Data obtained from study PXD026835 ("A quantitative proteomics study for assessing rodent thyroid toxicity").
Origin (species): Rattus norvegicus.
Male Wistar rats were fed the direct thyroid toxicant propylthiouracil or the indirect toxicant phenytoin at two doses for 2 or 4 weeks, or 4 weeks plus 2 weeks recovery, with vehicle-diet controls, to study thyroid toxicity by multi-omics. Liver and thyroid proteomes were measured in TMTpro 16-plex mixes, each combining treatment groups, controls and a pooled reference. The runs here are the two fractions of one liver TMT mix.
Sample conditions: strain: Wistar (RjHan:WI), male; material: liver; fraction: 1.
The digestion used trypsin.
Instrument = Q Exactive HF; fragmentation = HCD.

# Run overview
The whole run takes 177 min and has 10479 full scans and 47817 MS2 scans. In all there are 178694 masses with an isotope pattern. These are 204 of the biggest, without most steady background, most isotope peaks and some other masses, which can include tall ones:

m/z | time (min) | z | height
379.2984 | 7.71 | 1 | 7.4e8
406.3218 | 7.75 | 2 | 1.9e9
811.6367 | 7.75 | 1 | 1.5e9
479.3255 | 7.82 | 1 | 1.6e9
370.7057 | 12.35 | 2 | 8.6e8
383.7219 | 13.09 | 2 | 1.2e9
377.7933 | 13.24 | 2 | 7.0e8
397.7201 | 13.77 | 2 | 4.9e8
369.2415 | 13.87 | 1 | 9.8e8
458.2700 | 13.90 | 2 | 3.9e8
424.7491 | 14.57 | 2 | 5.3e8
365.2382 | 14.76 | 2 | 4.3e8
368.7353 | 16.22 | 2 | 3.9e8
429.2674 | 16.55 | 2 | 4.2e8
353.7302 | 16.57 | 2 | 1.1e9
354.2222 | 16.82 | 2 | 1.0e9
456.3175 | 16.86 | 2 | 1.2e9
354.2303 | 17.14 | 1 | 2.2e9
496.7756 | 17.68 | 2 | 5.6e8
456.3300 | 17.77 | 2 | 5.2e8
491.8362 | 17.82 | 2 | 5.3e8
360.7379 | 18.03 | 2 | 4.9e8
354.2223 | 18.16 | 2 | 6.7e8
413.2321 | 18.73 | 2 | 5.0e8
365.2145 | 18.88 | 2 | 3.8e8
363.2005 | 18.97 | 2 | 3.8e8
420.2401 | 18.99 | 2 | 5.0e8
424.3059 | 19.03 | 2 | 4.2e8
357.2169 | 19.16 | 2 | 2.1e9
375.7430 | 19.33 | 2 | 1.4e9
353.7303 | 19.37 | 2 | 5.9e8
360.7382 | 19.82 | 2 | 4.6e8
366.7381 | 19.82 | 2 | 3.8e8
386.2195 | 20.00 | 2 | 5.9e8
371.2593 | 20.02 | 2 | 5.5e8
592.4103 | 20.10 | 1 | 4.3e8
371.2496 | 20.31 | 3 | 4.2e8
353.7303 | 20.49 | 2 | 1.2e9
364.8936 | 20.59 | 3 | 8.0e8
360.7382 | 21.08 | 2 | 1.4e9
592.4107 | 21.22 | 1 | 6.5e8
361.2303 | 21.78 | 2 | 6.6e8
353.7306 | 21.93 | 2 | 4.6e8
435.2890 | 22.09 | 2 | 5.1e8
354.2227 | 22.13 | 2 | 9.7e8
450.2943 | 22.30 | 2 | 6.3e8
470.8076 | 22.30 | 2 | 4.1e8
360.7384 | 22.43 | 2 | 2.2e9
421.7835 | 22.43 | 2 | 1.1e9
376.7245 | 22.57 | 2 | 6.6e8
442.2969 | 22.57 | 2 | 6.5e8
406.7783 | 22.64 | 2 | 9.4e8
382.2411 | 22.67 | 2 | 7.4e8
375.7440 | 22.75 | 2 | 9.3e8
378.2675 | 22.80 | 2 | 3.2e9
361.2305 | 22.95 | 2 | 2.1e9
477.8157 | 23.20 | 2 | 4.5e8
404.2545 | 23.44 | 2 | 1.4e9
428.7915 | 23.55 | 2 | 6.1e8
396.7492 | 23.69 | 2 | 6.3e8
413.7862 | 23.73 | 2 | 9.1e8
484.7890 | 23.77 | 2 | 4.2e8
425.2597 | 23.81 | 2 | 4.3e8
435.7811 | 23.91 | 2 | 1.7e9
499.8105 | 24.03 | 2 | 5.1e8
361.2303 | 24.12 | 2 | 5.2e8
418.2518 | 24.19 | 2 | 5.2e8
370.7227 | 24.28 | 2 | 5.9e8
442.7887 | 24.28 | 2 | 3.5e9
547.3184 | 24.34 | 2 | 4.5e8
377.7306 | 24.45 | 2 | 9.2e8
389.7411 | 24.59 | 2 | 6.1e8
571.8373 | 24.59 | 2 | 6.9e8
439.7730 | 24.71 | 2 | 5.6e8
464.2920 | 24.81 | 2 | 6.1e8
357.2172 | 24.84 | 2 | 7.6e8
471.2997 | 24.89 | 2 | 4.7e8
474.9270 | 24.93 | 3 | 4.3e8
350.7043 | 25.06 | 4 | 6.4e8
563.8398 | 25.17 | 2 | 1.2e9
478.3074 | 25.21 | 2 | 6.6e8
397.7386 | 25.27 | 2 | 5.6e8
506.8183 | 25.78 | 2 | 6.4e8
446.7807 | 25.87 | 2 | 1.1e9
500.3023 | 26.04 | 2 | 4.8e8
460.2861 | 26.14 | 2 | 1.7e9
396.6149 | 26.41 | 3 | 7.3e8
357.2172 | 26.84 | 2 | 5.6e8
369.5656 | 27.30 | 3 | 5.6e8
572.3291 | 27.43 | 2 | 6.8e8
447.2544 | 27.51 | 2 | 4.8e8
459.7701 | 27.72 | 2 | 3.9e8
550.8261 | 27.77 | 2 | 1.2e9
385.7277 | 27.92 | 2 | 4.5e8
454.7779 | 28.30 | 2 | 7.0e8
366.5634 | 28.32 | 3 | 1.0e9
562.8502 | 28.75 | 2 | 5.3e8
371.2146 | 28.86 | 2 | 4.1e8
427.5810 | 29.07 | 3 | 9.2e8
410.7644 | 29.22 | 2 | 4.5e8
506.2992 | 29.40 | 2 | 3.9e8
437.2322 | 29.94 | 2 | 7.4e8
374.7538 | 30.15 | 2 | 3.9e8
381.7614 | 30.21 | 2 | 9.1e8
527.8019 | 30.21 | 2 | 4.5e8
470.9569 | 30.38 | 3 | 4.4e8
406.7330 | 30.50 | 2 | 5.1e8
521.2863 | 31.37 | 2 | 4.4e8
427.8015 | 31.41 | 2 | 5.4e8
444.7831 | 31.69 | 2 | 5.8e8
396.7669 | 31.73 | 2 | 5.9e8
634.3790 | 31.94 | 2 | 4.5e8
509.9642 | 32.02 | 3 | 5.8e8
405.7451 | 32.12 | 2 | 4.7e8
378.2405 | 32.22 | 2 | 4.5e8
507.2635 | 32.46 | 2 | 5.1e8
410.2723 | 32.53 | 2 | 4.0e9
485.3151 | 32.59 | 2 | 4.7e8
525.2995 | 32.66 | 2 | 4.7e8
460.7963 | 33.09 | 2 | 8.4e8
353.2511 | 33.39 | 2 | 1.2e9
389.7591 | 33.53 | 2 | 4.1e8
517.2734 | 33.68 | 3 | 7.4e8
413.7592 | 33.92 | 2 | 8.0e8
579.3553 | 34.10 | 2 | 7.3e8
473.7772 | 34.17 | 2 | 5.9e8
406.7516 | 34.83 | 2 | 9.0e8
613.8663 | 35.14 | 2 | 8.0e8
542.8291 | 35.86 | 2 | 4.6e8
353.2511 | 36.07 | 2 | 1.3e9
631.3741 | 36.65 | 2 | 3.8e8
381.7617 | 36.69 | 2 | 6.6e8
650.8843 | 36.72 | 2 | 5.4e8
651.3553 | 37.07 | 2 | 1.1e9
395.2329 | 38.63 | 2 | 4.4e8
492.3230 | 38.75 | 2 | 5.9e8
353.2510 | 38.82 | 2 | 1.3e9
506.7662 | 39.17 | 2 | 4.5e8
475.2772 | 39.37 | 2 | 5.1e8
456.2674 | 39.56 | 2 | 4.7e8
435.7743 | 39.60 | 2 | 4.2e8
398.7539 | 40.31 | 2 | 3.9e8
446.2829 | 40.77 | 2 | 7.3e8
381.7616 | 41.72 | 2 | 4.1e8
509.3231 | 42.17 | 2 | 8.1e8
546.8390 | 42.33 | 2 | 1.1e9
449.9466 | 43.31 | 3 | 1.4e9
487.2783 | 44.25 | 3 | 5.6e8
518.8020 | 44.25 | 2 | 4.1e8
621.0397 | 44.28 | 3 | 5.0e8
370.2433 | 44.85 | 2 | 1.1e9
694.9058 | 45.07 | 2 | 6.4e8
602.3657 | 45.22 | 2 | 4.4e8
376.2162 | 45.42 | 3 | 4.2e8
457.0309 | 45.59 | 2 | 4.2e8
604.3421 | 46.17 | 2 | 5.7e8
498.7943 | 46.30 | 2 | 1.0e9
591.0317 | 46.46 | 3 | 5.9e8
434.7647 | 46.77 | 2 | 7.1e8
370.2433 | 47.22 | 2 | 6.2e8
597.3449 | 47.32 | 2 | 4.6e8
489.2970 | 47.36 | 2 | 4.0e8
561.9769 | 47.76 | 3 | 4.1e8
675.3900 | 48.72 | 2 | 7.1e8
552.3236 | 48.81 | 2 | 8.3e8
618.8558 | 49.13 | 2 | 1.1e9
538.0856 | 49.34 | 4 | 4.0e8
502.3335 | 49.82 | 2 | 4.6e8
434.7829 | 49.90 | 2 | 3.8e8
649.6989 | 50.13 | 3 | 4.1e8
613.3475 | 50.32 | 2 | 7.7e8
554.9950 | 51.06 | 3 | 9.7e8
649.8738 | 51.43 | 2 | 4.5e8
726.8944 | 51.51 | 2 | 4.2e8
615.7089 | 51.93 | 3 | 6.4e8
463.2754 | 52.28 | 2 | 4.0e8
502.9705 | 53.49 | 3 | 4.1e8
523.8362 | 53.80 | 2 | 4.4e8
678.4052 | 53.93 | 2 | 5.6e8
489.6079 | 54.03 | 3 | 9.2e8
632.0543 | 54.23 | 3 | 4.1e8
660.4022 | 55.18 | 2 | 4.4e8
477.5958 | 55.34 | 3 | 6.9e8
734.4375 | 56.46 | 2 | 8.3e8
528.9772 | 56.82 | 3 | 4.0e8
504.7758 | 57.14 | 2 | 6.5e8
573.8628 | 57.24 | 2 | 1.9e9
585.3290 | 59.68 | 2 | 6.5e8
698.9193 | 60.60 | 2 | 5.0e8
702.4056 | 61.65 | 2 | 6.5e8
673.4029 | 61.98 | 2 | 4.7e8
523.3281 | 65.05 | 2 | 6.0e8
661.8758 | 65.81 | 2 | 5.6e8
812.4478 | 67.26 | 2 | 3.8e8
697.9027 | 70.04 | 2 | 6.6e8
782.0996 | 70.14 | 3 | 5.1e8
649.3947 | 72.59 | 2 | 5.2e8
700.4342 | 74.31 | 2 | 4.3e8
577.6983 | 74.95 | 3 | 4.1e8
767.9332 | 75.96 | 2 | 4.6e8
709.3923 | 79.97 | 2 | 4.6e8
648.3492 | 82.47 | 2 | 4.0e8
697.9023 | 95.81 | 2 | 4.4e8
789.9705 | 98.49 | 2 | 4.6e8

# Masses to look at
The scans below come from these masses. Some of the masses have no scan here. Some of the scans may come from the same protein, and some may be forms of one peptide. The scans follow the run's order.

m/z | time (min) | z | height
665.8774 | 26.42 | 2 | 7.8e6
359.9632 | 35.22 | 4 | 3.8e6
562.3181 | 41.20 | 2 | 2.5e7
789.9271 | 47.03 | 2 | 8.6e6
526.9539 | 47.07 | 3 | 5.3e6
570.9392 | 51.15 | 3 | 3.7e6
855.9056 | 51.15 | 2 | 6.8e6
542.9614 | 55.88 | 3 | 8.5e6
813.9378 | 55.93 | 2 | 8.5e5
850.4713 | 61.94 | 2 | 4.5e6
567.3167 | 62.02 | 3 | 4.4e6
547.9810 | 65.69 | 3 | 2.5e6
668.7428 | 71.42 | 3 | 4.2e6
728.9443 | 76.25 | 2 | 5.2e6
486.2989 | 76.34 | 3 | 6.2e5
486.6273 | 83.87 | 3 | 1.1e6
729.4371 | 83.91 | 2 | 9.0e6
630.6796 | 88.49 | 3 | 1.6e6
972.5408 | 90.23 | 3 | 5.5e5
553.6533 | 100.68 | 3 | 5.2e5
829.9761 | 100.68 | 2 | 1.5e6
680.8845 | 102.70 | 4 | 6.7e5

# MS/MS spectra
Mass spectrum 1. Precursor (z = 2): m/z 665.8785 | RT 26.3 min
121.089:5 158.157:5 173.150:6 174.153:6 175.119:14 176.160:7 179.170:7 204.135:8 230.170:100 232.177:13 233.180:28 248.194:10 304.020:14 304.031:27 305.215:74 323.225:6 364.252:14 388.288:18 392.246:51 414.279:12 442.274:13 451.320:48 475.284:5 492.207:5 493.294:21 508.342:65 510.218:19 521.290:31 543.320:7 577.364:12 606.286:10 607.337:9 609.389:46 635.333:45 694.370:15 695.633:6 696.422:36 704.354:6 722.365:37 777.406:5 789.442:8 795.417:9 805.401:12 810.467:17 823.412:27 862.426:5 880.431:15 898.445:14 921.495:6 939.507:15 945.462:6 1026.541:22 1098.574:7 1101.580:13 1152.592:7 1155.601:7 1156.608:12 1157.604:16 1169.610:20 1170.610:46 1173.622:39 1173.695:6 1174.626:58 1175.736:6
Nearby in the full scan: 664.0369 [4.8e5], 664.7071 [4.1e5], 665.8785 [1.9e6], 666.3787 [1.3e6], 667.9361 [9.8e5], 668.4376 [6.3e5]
Peak identities:
y1: 451.320
y2: 508.342
y3: 609.389
y4: 696.422
y5: 810.467
y6: 939.507
b1: 392.246
b2: 521.290
b3: 635.333
b4: 722.365
b5: 823.412
b6: 880.431
y6-H2O: 921.495
b4-H2O: 704.354
b5-H2O: 805.401
b6-H2O: 862.426
a1: 364.252
a2: 493.294
a3: 607.337
a4: 694.370
a5: 795.417
whole tag: 305.215
Peptide matches: {"[TMTpro]-SENSTGK[TMTpro]": 0.99}
From: Atypical kinase COQ8A, mitochondrial (Coq8a, Q5BJQ0)

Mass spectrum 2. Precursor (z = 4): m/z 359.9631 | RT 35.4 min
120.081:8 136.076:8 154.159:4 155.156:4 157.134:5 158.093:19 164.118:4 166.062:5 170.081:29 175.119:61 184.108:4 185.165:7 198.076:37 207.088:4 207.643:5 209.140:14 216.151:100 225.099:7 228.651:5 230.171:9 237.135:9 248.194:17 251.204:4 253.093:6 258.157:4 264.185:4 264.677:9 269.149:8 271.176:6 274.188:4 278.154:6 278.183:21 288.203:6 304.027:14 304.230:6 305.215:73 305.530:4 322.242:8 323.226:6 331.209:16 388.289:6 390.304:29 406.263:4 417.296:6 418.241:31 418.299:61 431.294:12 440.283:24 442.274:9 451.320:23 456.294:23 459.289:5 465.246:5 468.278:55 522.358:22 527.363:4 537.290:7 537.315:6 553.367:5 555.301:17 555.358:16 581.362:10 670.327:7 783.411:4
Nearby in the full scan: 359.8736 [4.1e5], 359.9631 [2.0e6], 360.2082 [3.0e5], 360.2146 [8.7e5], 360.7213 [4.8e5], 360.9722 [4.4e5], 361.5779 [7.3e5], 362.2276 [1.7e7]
Peak identities:
y1: 175.119
y2: 274.188
y3: 331.209
y4: 418.241
y5: 555.301
y5^2: 278.154
y6: 670.327
y7: 783.411
b1: 418.299
b2: 555.358
b2^2: 278.183
y1-NH3: 158.093
y5-H2O: 537.290
y5-H2O^2: 269.149
a1: 390.304
a2: 527.363
internal-HVID: 465.246
whole tag: 305.215
Peptide matches: {"[TMTpro]-IHVIDHSGVR": 0.99}
From: Tubulin-folding cofactor B (Tbcb, Q1RP74)

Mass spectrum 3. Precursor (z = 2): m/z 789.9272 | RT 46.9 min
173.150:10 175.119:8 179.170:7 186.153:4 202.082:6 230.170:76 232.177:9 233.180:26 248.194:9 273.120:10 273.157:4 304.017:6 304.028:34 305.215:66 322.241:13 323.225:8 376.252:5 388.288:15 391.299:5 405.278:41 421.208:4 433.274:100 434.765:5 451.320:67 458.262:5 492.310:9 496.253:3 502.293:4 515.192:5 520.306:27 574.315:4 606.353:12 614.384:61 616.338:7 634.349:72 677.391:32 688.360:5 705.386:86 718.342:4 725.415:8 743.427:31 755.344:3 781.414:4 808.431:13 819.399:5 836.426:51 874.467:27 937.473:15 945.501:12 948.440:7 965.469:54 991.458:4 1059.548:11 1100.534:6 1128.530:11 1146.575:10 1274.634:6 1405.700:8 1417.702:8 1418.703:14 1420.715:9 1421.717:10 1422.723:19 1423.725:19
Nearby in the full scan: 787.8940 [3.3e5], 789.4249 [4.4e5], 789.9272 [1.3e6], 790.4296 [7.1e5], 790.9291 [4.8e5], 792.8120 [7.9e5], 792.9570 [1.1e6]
Peak identities:
y1: 451.320
y2: 614.384
y3: 743.427
y4: 874.467
y5: 945.501
y6: 1059.548
y7: 1146.575
b1: 433.274
b2: 520.306
b3: 634.349
b4: 705.386
b5: 836.426
b6: 965.469
b7: 1128.530
y3-H2O: 725.415
b2-H2O: 502.293
b3-H2O: 616.338
b4-NH3: 688.360
b5-NH3: 819.399
b6-NH3: 948.440
a1: 405.278
a2: 492.310
a3: 606.353
a4: 677.391
a5: 808.431
a6: 937.473
a7: 1100.534
parent-NH3^2: 781.414
internal-SN: 202.082
internal-SNA: 273.120
whole tag: 305.215
Peptide matches: {"[TMTpro]-QSNAMEYK[TMTpro]": 0.99}
From: Calnexin (Canx, P35565)

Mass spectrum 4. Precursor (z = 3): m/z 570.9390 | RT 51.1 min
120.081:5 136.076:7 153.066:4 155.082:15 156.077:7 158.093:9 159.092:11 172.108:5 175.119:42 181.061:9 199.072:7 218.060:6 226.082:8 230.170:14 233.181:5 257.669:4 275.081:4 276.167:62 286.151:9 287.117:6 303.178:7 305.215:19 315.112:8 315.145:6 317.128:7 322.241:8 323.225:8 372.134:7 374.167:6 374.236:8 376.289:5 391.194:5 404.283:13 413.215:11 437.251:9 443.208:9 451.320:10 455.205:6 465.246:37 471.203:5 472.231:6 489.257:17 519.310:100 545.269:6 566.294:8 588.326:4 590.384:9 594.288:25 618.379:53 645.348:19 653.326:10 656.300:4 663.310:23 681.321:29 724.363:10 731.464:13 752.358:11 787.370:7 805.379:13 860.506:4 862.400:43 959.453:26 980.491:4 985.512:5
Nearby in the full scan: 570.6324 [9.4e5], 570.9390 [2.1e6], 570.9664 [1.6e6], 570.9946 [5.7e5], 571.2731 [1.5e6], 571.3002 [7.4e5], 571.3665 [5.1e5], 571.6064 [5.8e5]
Peak identities:
y1: 175.119
y2: 303.178
y3: 489.257
y4: 588.326
y5: 645.348
y6: 805.379
y7: 862.400
y8: 959.453
b1: 465.246
b2: 594.288
b3: 681.321
b4: 752.358
y1-NH3: 158.093
y2-NH3: 286.151
y3-NH3: 472.231
b3-H2O: 663.310
a1: 437.251
a2: 566.294
a3: 653.326
a4: 724.363
internal-PG: 155.082
internal-GC[Carbamidomethyl]: 218.060
internal-GC[Carbamidomethyl]G: 275.081
internal-PGC[Carbamidomethyl]: 315.112
internal-WQ: 315.145
internal-C[Carbamidomethyl]GV: 317.128
internal-PGC[Carbamidomethyl]G: 372.134
internal-PGC[Carbamidomethyl]GV: 471.203
imm(W): 159.092
whole tag: 305.215
Peptide matches: {"[TMTpro]-C[Carbamidomethyl]ESAPGC[Carbamidomethyl]GVWQR": 0.99}
From: Calnexin (Canx, P35565)

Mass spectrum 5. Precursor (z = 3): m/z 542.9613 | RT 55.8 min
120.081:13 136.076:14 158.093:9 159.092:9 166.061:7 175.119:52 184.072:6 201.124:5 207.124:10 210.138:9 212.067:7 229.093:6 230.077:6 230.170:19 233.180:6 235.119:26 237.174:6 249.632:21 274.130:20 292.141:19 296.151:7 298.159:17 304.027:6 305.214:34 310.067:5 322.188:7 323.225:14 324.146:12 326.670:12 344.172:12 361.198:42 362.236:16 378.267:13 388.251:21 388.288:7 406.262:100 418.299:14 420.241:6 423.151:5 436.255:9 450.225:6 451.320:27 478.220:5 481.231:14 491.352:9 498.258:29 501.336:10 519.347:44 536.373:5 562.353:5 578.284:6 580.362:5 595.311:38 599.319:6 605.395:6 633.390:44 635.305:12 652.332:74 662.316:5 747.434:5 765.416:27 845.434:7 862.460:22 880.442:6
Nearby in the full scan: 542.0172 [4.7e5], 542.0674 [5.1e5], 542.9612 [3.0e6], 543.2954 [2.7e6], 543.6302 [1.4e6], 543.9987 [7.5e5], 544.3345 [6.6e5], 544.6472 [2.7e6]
Peak identities:
y1: 175.119
y2: 361.198
y3: 498.258
y3^2: 249.632
y4: 595.311
y4^2: 298.159
y5: 652.332
y5^2: 326.670
y6: 765.416
y7: 880.442
b1: 406.262
b2: 519.347
b3: 633.390
b4: 747.434
b5: 862.460
y1-NH3: 158.093
y2-NH3: 344.172
y3-NH3: 481.231
y4-NH3: 578.284
y5-NH3: 635.305
b2-H2O: 501.336
b5-NH3: 845.434
a1: 378.267
a2: 491.352
a3: 605.395
internal-PH-CO: 207.124
internal-NN: 229.093
internal-ND: 230.077
internal-PH: 235.119
internal-GPH: 292.141
internal-HW-CO: 296.151
internal-HW: 324.146
internal-GPHW: 478.220
imm(W): 159.092
whole tag: 305.214
Peptide matches: {"[TMTpro]-TLNNDLGPHWR": 0.99}
From: Atypical kinase COQ8A, mitochondrial (Coq8a, Q5BJQ0)

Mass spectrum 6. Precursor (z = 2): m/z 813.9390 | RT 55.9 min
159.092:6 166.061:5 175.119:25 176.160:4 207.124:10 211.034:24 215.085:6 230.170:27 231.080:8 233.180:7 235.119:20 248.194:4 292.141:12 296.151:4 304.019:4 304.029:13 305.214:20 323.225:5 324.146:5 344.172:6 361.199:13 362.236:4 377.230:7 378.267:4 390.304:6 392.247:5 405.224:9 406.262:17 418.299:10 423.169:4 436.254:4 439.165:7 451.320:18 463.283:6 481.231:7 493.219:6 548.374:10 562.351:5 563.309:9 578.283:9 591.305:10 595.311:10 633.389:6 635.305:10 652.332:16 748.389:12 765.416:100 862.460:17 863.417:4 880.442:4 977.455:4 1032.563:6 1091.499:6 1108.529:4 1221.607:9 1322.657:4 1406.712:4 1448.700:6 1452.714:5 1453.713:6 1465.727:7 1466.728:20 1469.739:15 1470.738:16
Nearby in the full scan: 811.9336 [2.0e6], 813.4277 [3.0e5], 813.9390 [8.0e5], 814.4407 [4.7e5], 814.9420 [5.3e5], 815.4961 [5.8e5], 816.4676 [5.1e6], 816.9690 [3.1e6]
The same neutral mass as scan 5, in a different charge state and at about the same time. Recurring here: that scan's b3, b5, y1, y2, y4, y5, y6 and y7.
Peak identities:
y1: 175.119
y2: 361.199
y4: 595.311
y5: 652.332
y6: 765.416
y7: 880.442
y9: 1108.529
y10: 1221.607
b1: 406.262
b3: 633.389
b5: 862.460
b7: 1032.563
y2-NH3: 344.172
y3-NH3: 481.231
y4-NH3: 578.283
y5-NH3: 635.305
y6-NH3: 748.389
y7-NH3: 863.417
y8-NH3: 977.455
y9-NH3: 1091.499
a1: 378.267
internal-PH-CO: 207.124
internal-PH: 235.119
internal-GPH: 292.141
internal-HW-CO: 296.151
internal-HW: 324.146
internal-LGPH: 405.224
imm(W): 159.092
whole tag: 305.214
Peptide matches: {"[TMTpro]-TLNNDLGPHWR": 0.99}
From: Atypical kinase COQ8A, mitochondrial (Coq8a, Q5BJQ0)

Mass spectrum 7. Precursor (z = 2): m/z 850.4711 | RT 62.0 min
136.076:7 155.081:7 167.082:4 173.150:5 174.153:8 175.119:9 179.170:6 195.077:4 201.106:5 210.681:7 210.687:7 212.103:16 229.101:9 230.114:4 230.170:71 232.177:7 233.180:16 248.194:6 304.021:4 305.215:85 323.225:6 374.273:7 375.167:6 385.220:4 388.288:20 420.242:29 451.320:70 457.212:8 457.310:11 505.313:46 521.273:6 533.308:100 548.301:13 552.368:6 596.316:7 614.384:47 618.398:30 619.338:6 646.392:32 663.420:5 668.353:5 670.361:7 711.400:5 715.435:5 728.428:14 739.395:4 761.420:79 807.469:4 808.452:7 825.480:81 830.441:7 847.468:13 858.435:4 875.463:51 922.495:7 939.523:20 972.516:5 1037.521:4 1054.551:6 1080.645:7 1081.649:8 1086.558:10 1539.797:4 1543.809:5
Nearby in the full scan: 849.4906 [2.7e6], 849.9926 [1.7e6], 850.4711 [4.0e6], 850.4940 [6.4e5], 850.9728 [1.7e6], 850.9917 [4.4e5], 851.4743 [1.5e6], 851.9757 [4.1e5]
Peak identities:
y1: 451.320
y2: 614.384
y3: 728.428
y4: 825.480
y5: 939.523
y6: 1054.551
b2: 533.308
b3: 646.392
b4: 761.420
b5: 875.463
b6: 972.516
b7: 1086.558
y3-NH3: 711.400
y4-H2O: 807.469
y4-NH3: 808.452
y5-NH3: 922.495
y6-NH3: 1037.521
b5-NH3: 858.435
a1: 374.273
a2: 505.313
a3: 618.398
a5: 847.468
internal-NP: 212.103
internal-PNY: 375.167
imm(Y): 136.076
whole tag: 305.215
Peptide matches: {"[TMTpro]-PMIDNPNYK[TMTpro]": 0.99}
From: Calnexin (Canx, P35565)

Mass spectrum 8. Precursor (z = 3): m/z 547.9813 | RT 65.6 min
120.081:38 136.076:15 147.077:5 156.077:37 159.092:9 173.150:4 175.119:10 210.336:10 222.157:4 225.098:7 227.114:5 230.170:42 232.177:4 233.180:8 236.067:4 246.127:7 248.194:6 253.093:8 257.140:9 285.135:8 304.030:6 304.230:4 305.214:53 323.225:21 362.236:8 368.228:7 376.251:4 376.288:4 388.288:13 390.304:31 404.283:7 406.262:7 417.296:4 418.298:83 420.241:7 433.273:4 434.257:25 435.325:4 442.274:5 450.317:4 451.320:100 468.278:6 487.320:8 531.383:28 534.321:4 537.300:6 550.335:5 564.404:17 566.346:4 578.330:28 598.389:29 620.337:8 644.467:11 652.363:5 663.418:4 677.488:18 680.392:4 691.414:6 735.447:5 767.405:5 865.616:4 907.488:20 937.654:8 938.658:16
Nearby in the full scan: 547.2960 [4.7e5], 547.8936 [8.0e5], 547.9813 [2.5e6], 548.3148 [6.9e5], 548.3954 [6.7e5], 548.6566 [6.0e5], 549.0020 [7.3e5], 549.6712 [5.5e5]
Peak identities:
y1: 451.320
y2: 598.389
y3: 735.447
y3^2: 368.228
b1: 418.298
b2: 578.330
b3: 691.414
b5: 907.488
a1: 390.304
a2: 550.335
a3: 663.418
internal-DH-CO: 225.098
internal-DH: 253.093
internal-HF-CO: 257.140
internal-HF: 285.135
imm(F): 120.081
whole tag: 305.214
Peptide matches: {"[TMTpro]-IC[Carbamidomethyl]LTDHFK[TMTpro]": 0.99}
From: Ubiquitin-fold modifier-conjugating enzyme 1 (Ufc1, Q6BBI8)

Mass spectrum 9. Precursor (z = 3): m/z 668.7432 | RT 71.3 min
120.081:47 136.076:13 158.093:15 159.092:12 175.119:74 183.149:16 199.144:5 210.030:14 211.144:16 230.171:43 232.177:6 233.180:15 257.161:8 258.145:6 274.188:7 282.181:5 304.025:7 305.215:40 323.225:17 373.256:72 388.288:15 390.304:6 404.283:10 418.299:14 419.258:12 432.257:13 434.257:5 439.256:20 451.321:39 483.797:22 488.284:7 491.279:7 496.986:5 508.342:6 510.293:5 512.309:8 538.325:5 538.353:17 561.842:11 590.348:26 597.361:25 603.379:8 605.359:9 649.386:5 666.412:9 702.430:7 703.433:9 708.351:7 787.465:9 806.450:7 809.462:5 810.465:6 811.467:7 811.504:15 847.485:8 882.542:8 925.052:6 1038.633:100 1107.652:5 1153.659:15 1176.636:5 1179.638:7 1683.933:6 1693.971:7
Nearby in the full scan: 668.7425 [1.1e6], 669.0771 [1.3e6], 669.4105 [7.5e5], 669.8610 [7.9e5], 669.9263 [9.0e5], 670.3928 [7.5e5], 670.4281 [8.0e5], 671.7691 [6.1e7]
Peak identities:
y1: 175.119
y2: 274.188
y3: 373.256
y4: 488.284
y7: 811.504
y8: 882.542
y10: 1038.633
y11: 1153.659
b1: 419.258
b3^2: 483.797
b4^2: 512.309
b5^2: 561.842
b6^2: 597.361
b8^2: 702.430
y1-NH3: 158.093
y2-NH3: 257.161
internal-PI-CO: 183.149
internal-VV: 199.144
internal-PI: 211.144
internal-API: 282.181
internal-PIID: 439.256
internal-PIIDV: 538.325
internal-K[TMTpro]N[Deamidated]G: 605.359
whole tag: 305.215
Peptide matches: {"[TMTpro]-NK[TMTpro]N[Deamidated]GVAPIIDVVR": 0.99}
From: Large ribosomal subunit protein uL15 (Rpl27a, P18445)

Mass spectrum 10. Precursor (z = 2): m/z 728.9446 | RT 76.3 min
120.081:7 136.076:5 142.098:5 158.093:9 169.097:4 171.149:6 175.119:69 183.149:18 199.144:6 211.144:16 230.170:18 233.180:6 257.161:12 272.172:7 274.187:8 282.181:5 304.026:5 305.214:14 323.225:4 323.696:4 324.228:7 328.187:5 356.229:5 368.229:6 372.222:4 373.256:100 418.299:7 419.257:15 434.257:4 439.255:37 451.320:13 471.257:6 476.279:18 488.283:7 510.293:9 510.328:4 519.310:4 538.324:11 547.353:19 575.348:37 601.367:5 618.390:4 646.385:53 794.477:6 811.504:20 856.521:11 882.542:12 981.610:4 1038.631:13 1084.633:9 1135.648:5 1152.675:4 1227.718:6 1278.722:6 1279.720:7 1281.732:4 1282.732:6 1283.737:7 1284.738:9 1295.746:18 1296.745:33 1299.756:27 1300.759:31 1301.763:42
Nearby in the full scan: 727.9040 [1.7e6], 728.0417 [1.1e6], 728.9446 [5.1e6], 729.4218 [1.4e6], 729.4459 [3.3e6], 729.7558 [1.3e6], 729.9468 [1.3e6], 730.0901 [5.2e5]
Compared with scan 9, the neutral mass is about 547.33 Da lighter. Shared peaks include scan 9's b1, y1, y2, y3, y4, y7, y8 and y10.
Peak identities:
y1: 175.119
y2: 274.187
y3: 373.256
y4: 488.283
y5: 601.367
y7: 811.504
y8: 882.542
y9: 981.610
y10: 1038.631
b1: 419.257
b2: 476.279
b3: 575.348
b4: 646.385
b6: 856.521
b8: 1084.633
y1-NH3: 158.093
y2-NH3: 257.161
y3-NH3: 356.229
y4-NH3: 471.257
y7-NH3: 794.477
a3: 547.353
a4: 618.390
internal-AP: 169.097
internal-VV-CO: 171.149
internal-PI-CO: 183.149
internal-VV: 199.144
internal-PI: 211.144
internal-API: 282.181
internal-PII: 324.228
internal-IDV: 328.187
internal-PIID: 439.255
internal-PIIDV: 538.324
whole tag: 305.214
Peptide matches: {"[TMTpro]-NGVAPIIDVVR": 0.99}
From: Large ribosomal subunit protein uL15 (Rpl27a, P18445)

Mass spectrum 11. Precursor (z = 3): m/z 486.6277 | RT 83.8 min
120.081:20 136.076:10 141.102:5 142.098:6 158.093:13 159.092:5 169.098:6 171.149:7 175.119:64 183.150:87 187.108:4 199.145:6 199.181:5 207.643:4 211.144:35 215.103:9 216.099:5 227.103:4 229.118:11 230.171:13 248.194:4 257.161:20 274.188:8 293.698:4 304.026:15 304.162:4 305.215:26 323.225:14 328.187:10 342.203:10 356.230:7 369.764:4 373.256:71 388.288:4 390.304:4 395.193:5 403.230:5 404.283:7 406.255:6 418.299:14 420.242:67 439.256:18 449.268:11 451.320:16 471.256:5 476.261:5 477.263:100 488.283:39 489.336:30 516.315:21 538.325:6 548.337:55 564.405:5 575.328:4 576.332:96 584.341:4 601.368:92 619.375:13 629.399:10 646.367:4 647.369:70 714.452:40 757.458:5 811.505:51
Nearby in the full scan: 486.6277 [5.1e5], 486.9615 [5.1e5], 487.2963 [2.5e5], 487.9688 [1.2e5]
Against scan 10, the neutral mass is about 0.99 Da heavier. The peaks in common include scan 10's y1, y2, y3, y4, y5 and y7. Shifted by that mass: scan 10's b1 to 420.242, b2 to 477.263, b3 to 576.332, b4 to 647.369.
Peak identities:
y1: 175.119
y2: 274.188
y3: 373.256
y4: 488.283
y5: 601.368
y6: 714.452
y7: 811.505
y7^2: 406.255
b1: 420.242
b2: 477.263
b3: 576.332
b4: 647.369
y1-NH3: 158.093
y2-NH3: 257.161
y3-NH3: 356.230
y4-NH3: 471.256
y5-NH3: 584.341
a2: 449.268
a3: 548.337
a4: 619.375
internal-AP-CO: 141.102
internal-AP: 169.098
internal-VV-CO: 171.149
internal-PI-CO: 183.150
internal-DV-CO: 187.108
internal-VV: 199.145
internal-PI: 211.144
internal-DV: 215.103
internal-ID: 229.118
internal-IDV: 328.187
internal-IID: 342.203
internal-PIID: 439.256
internal-PIIDV: 538.325
whole tag: 305.215
Peptide matches: {"[TMTpro]-N[Deamidated]GVAPIIDVVR": 0.99}
From: Large ribosomal subunit protein uL15 (Rpl27a, P18445)

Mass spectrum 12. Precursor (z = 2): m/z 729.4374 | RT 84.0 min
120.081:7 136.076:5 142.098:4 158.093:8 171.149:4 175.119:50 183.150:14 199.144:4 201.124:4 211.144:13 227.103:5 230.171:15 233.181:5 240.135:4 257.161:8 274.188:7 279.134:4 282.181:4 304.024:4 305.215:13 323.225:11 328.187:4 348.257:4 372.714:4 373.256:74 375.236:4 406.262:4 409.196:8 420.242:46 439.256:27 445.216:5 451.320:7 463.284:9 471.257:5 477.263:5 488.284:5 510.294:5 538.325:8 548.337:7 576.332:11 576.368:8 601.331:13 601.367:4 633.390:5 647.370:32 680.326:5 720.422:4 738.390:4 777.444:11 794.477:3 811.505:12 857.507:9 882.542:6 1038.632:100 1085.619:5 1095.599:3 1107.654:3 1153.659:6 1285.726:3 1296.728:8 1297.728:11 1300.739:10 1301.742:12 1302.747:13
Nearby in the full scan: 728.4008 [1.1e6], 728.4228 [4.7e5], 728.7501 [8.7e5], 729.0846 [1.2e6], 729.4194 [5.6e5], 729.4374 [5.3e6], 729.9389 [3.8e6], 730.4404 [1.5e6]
The same neutral mass as scan 11, in a different charge state and at about the same time. Shared peaks include scan 11's b3, b4, y1, y2, y3, y4, y5 and y7.
Peak identities:
y1: 175.119
y2: 274.188
y3: 373.256
y4: 488.284
y5: 601.367
y7: 811.505
y8: 882.542
y10: 1038.632
b1: 420.242
b2: 477.263
b3: 576.332
b4: 647.370
b6: 857.507
b8: 1085.619
y1-NH3: 158.093
y2-NH3: 257.161
y4-NH3: 471.257
y7-NH3: 794.477
a3: 548.337
internal-VV-CO: 171.149
internal-PI-CO: 183.150
internal-VV: 199.144
internal-PI: 211.144
internal-API: 282.181
internal-IDV: 328.187
internal-PIID: 439.256
internal-PIIDV: 538.325
whole tag: 305.215
Peptide matches: {"[TMTpro]-N[Deamidated]GVAPIIDVVR": 0.99}
From: Large ribosomal subunit protein uL15 (Rpl27a, P18445)

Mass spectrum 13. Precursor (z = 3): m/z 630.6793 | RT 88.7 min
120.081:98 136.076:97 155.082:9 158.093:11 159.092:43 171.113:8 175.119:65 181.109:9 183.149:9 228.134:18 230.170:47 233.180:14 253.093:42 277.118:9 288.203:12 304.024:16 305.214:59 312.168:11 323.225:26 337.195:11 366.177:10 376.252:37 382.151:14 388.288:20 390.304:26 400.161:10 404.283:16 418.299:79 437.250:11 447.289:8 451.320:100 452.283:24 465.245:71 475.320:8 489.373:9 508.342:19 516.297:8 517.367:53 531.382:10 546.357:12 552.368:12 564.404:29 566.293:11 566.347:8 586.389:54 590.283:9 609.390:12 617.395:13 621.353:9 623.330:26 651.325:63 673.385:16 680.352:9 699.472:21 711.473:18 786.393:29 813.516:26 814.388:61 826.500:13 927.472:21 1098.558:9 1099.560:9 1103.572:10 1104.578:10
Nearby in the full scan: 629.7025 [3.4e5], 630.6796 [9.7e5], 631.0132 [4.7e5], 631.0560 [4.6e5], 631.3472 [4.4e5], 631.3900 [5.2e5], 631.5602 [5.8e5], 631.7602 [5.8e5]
Peak identities:
y1: 451.320
y2: 564.404
y3: 711.473
y4: 826.500
b1: 465.245
b2: 651.325
b3: 814.388
b4: 927.472
b6^2: 590.283
a1: 437.250
a2: 623.330
a3: 786.393
internal-HD: 253.093
internal-IHD: 366.177
internal-HDF: 400.161
imm(F): 120.081
imm(Y): 136.076
imm(W): 159.092
whole tag: 305.214
Peptide matches: {"[TMTpro]-C[Carbamidomethyl]WYIHDFLK[TMTpro]": 0.99}
From: Ubiquitin-fold modifier-conjugating enzyme 1 (Ufc1, Q6BBI8)
Probably mixed in: [TMTpro]-APIINIGIADTGK[TMTpro] [z=3] - y2 508.342, b3 586.389, y3 609.390, b4 699.472, b5 813.516

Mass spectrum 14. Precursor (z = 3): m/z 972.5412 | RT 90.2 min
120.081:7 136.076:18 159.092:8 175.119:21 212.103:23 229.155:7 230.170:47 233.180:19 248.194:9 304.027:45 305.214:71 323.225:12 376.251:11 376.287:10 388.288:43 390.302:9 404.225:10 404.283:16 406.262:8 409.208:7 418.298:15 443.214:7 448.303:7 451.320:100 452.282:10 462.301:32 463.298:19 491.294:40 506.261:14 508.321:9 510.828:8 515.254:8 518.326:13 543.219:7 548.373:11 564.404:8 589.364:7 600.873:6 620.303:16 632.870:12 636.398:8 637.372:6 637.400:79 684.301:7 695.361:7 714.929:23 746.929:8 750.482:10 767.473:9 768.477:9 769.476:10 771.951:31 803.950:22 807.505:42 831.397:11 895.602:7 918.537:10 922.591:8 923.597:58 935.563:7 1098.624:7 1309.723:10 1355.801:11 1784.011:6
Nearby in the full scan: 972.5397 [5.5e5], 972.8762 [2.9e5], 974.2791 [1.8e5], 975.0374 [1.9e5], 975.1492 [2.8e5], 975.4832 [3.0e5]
Peak identities:
y1: 451.320
y2: 637.400
y3: 750.482
y4: 807.505
y5: 935.563
y6: 1098.624
y8: 1309.723
b1: 491.294
b2: 923.597
b2^2: 462.301
b3^2: 510.828
b5^2: 632.870
b7^2: 746.929
b8^2: 803.950
y5-NH3: 918.537
a1: 463.298
a2: 895.602
internal-NP: 212.103
internal-PPM[Oxidation]IDN: 684.301
imm(Y): 136.076
imm(W): 159.092
whole tag: 305.214
Peptide matches: {"[TMTpro]-WK[TMTpro]PPM[Oxidation]IDNPNYQGIWK[TMTpro]": 0.99}
From: Calnexin (Canx, P35565)

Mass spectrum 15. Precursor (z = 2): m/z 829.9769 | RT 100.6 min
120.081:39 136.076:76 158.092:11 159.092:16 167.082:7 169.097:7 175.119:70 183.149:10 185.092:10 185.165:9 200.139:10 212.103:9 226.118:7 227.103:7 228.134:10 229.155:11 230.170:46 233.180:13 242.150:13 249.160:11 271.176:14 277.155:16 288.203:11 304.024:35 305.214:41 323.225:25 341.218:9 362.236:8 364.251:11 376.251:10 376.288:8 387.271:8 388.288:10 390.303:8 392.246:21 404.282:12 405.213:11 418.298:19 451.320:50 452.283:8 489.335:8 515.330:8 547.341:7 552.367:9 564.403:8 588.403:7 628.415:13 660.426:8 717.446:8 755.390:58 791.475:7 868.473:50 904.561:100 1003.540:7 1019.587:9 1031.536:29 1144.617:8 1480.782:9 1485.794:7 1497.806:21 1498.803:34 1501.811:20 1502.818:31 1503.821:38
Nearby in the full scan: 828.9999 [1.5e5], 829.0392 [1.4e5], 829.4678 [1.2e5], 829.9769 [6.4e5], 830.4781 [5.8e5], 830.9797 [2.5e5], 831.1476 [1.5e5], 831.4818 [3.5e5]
Peak identities:
y1: 175.119
y2: 288.203
y3: 387.271
y4: 515.330
y5: 628.415
y6: 791.475
y7: 904.561
y8: 1019.587
b1: 392.246
b4: 755.390
b5: 868.473
b6: 1031.536
b7: 1144.617
y1-NH3: 158.092
y2-NH3: 271.176
a1: 364.251
a6: 1003.540
internal-QV-CO: 200.139
internal-QV: 228.134
internal-IQ: 242.150
internal-LY-CO: 249.160
internal-LY: 277.155
internal-IQV: 341.218
internal-YIQ: 405.213
imm(F): 120.081
imm(Y): 136.076
whole tag: 305.214
Peptide matches: {"[TMTpro]-SFTDLYIQVIR": 0.99}
From: Atypical kinase COQ8A, mitochondrial (Coq8a, Q5BJQ0)

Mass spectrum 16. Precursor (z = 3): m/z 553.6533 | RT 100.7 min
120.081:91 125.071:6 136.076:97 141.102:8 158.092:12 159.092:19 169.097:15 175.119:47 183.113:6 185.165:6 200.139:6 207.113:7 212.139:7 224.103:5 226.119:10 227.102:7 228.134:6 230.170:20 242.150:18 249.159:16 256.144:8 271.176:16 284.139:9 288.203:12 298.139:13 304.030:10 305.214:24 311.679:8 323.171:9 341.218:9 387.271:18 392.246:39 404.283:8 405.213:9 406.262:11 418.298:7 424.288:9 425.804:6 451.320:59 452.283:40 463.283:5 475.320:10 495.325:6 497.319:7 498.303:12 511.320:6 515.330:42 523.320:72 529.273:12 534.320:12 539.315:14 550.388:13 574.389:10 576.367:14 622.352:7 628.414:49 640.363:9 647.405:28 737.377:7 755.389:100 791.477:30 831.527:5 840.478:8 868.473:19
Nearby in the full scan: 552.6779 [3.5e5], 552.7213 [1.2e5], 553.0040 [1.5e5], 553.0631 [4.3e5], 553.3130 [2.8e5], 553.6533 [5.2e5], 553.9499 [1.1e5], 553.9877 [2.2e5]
The same neutral mass as scan 15, at another charge and at about the same time. Recurring here: that scan's b4, b5, y1, y2, y3, y4, y5 and y6.
Peak identities:
y1: 175.119
y2: 288.203
y3: 387.271
y4: 515.330
y5: 628.414
y6: 791.477
b1: 392.246
b2: 539.315
b3: 640.363
b4: 755.389
b5: 868.473
y1-NH3: 158.092
y2-NH3: 271.176
y4-H2O: 497.319
y4-NH3: 498.303
b3-H2O: 622.352
b4-H2O: 737.377
a2: 511.320
a5: 840.478
internal-QV-CO: 200.139
internal-QV: 228.134
internal-IQ: 242.150
internal-IQV: 341.218
internal-YIQ: 405.213
imm(F): 120.081
imm(Y): 136.076
whole tag: 305.214
Peptide matches: {"[TMTpro]-SFTDLYIQVIR": 0.99}
From: Atypical kinase COQ8A, mitochondrial (Coq8a, Q5BJQ0)

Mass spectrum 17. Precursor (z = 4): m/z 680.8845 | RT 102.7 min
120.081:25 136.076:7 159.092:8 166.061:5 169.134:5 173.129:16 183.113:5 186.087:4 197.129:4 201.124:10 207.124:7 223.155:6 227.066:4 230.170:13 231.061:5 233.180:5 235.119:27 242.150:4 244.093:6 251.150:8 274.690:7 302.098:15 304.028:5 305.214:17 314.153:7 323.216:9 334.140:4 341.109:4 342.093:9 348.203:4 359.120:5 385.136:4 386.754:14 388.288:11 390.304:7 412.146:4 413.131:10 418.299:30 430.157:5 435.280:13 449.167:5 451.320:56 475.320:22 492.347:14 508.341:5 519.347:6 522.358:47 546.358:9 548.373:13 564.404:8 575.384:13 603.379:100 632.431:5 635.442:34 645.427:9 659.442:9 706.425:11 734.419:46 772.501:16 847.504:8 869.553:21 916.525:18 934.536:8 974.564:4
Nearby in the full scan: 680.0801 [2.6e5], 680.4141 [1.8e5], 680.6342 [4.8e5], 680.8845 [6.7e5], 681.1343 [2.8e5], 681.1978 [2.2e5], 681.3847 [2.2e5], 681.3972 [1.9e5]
Peak identities:
y1: 451.320
y2: 522.358
y3: 635.442
y4: 772.501
y4^2: 386.754
y5: 869.553
y5^2: 435.280
b1: 418.299
b2: 475.320
b3: 603.379
b4: 734.419
b5: 847.504
b6: 934.536
b6-H2O: 916.525
a1: 390.304
a3: 575.384
a4: 706.425
internal-LS-CO: 173.129
internal-LS-H2O: 183.113
internal-GQ: 186.087
internal-LS: 201.124
internal-PH-CO: 207.124
internal-HL-CO: 223.155
internal-DD: 231.061
internal-PH: 235.119
internal-IQ: 242.150
internal-QD: 244.093
internal-HL: 251.150
internal-DDA: 302.098
internal-DAF: 334.140
internal-PHL: 348.203
internal-QDD: 359.120
internal-QDDA: 430.157
internal-DDAF: 449.167
imm(F): 120.081
whole tag: 305.214
Peptide matches: {"[TMTpro]-LGQMLSIQDDAFINPHLAK[TMTpro] with an M+1 precursor": 0.99}
From: Atypical kinase COQ8A, mitochondrial (Coq8a, Q5BJQ0)

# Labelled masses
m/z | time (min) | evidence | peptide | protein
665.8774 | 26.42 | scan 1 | [TMTpro]-SENSTGK[TMTpro] | Coq8a
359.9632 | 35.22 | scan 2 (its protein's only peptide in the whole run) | [TMTpro]-IHVIDHSGVR | Tbcb (rests on one peptide)
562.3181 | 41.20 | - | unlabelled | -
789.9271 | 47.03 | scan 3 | [TMTpro]-QSNAMEYK[TMTpro] | Canx
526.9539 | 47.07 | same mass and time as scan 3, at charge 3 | [TMTpro]-QSNAMEYK[TMTpro] | Canx
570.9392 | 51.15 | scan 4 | [TMTpro]-C[Carbamidomethyl]ESAPGC[Carbamidomethyl]GVWQR | Canx
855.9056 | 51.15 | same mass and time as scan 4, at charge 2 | [TMTpro]-C[Carbamidomethyl]ESAPGC[Carbamidomethyl]GVWQR | Canx
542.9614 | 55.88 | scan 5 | [TMTpro]-TLNNDLGPHWR | Coq8a
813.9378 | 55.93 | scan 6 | [TMTpro]-TLNNDLGPHWR | Coq8a
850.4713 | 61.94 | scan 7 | [TMTpro]-PMIDNPNYK[TMTpro] | Canx
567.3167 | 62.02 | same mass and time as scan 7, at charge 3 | [TMTpro]-PMIDNPNYK[TMTpro] | Canx
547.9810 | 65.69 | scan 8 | [TMTpro]-IC[Carbamidomethyl]LTDHFK[TMTpro] | Ufc1
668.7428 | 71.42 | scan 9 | [TMTpro]-NK[TMTpro]N[Deamidated]GVAPIIDVVR | Rpl27a
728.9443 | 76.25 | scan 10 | [TMTpro]-NGVAPIIDVVR | Rpl27a
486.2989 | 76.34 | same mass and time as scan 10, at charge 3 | [TMTpro]-NGVAPIIDVVR | Rpl27a
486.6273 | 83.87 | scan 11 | [TMTpro]-N[Deamidated]GVAPIIDVVR | Rpl27a
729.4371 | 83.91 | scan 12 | [TMTpro]-N[Deamidated]GVAPIIDVVR | Rpl27a
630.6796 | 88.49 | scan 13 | [TMTpro]-C[Carbamidomethyl]WYIHDFLK[TMTpro] | Ufc1
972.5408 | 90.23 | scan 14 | [TMTpro]-WK[TMTpro]PPM[Oxidation]IDNPNYQGIWK[TMTpro] | Canx
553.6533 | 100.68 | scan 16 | [TMTpro]-SFTDLYIQVIR | Coq8a
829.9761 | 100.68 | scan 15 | [TMTpro]-SFTDLYIQVIR | Coq8a
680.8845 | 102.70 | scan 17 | [TMTpro]-LGQMLSIQDDAFINPHLAK[TMTpro] with an M+1 precursor | Coq8a

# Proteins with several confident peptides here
- Scans 1, 5, 6, 15, 16 and 17: 4 peptides of Atypical kinase COQ8A, mitochondrial (Coq8a, Q5BJQ0). These scans cover residues 240-246, 278-296, 316-326 and 518-528 of its 649 residues.
- Scans 3, 4, 7 and 14: 4 peptides of Calnexin (Canx, P35565). These scans cover residues 361-381, 384-399 and 509-516 of its 591 residues.
- Scans 8 and 13: 2 peptides of Ubiquitin-fold modifier-conjugating enzyme 1 (Ufc1, Q6BBI8). These scans cover residues 69-77 and 115-122 of its 167 residues.
- Scans 9, 10, 11 and 12: 2 peptides of Large ribosomal subunit protein uL15 (Rpl27a, P18445). These scans cover residues 93-105 of its 148 residues.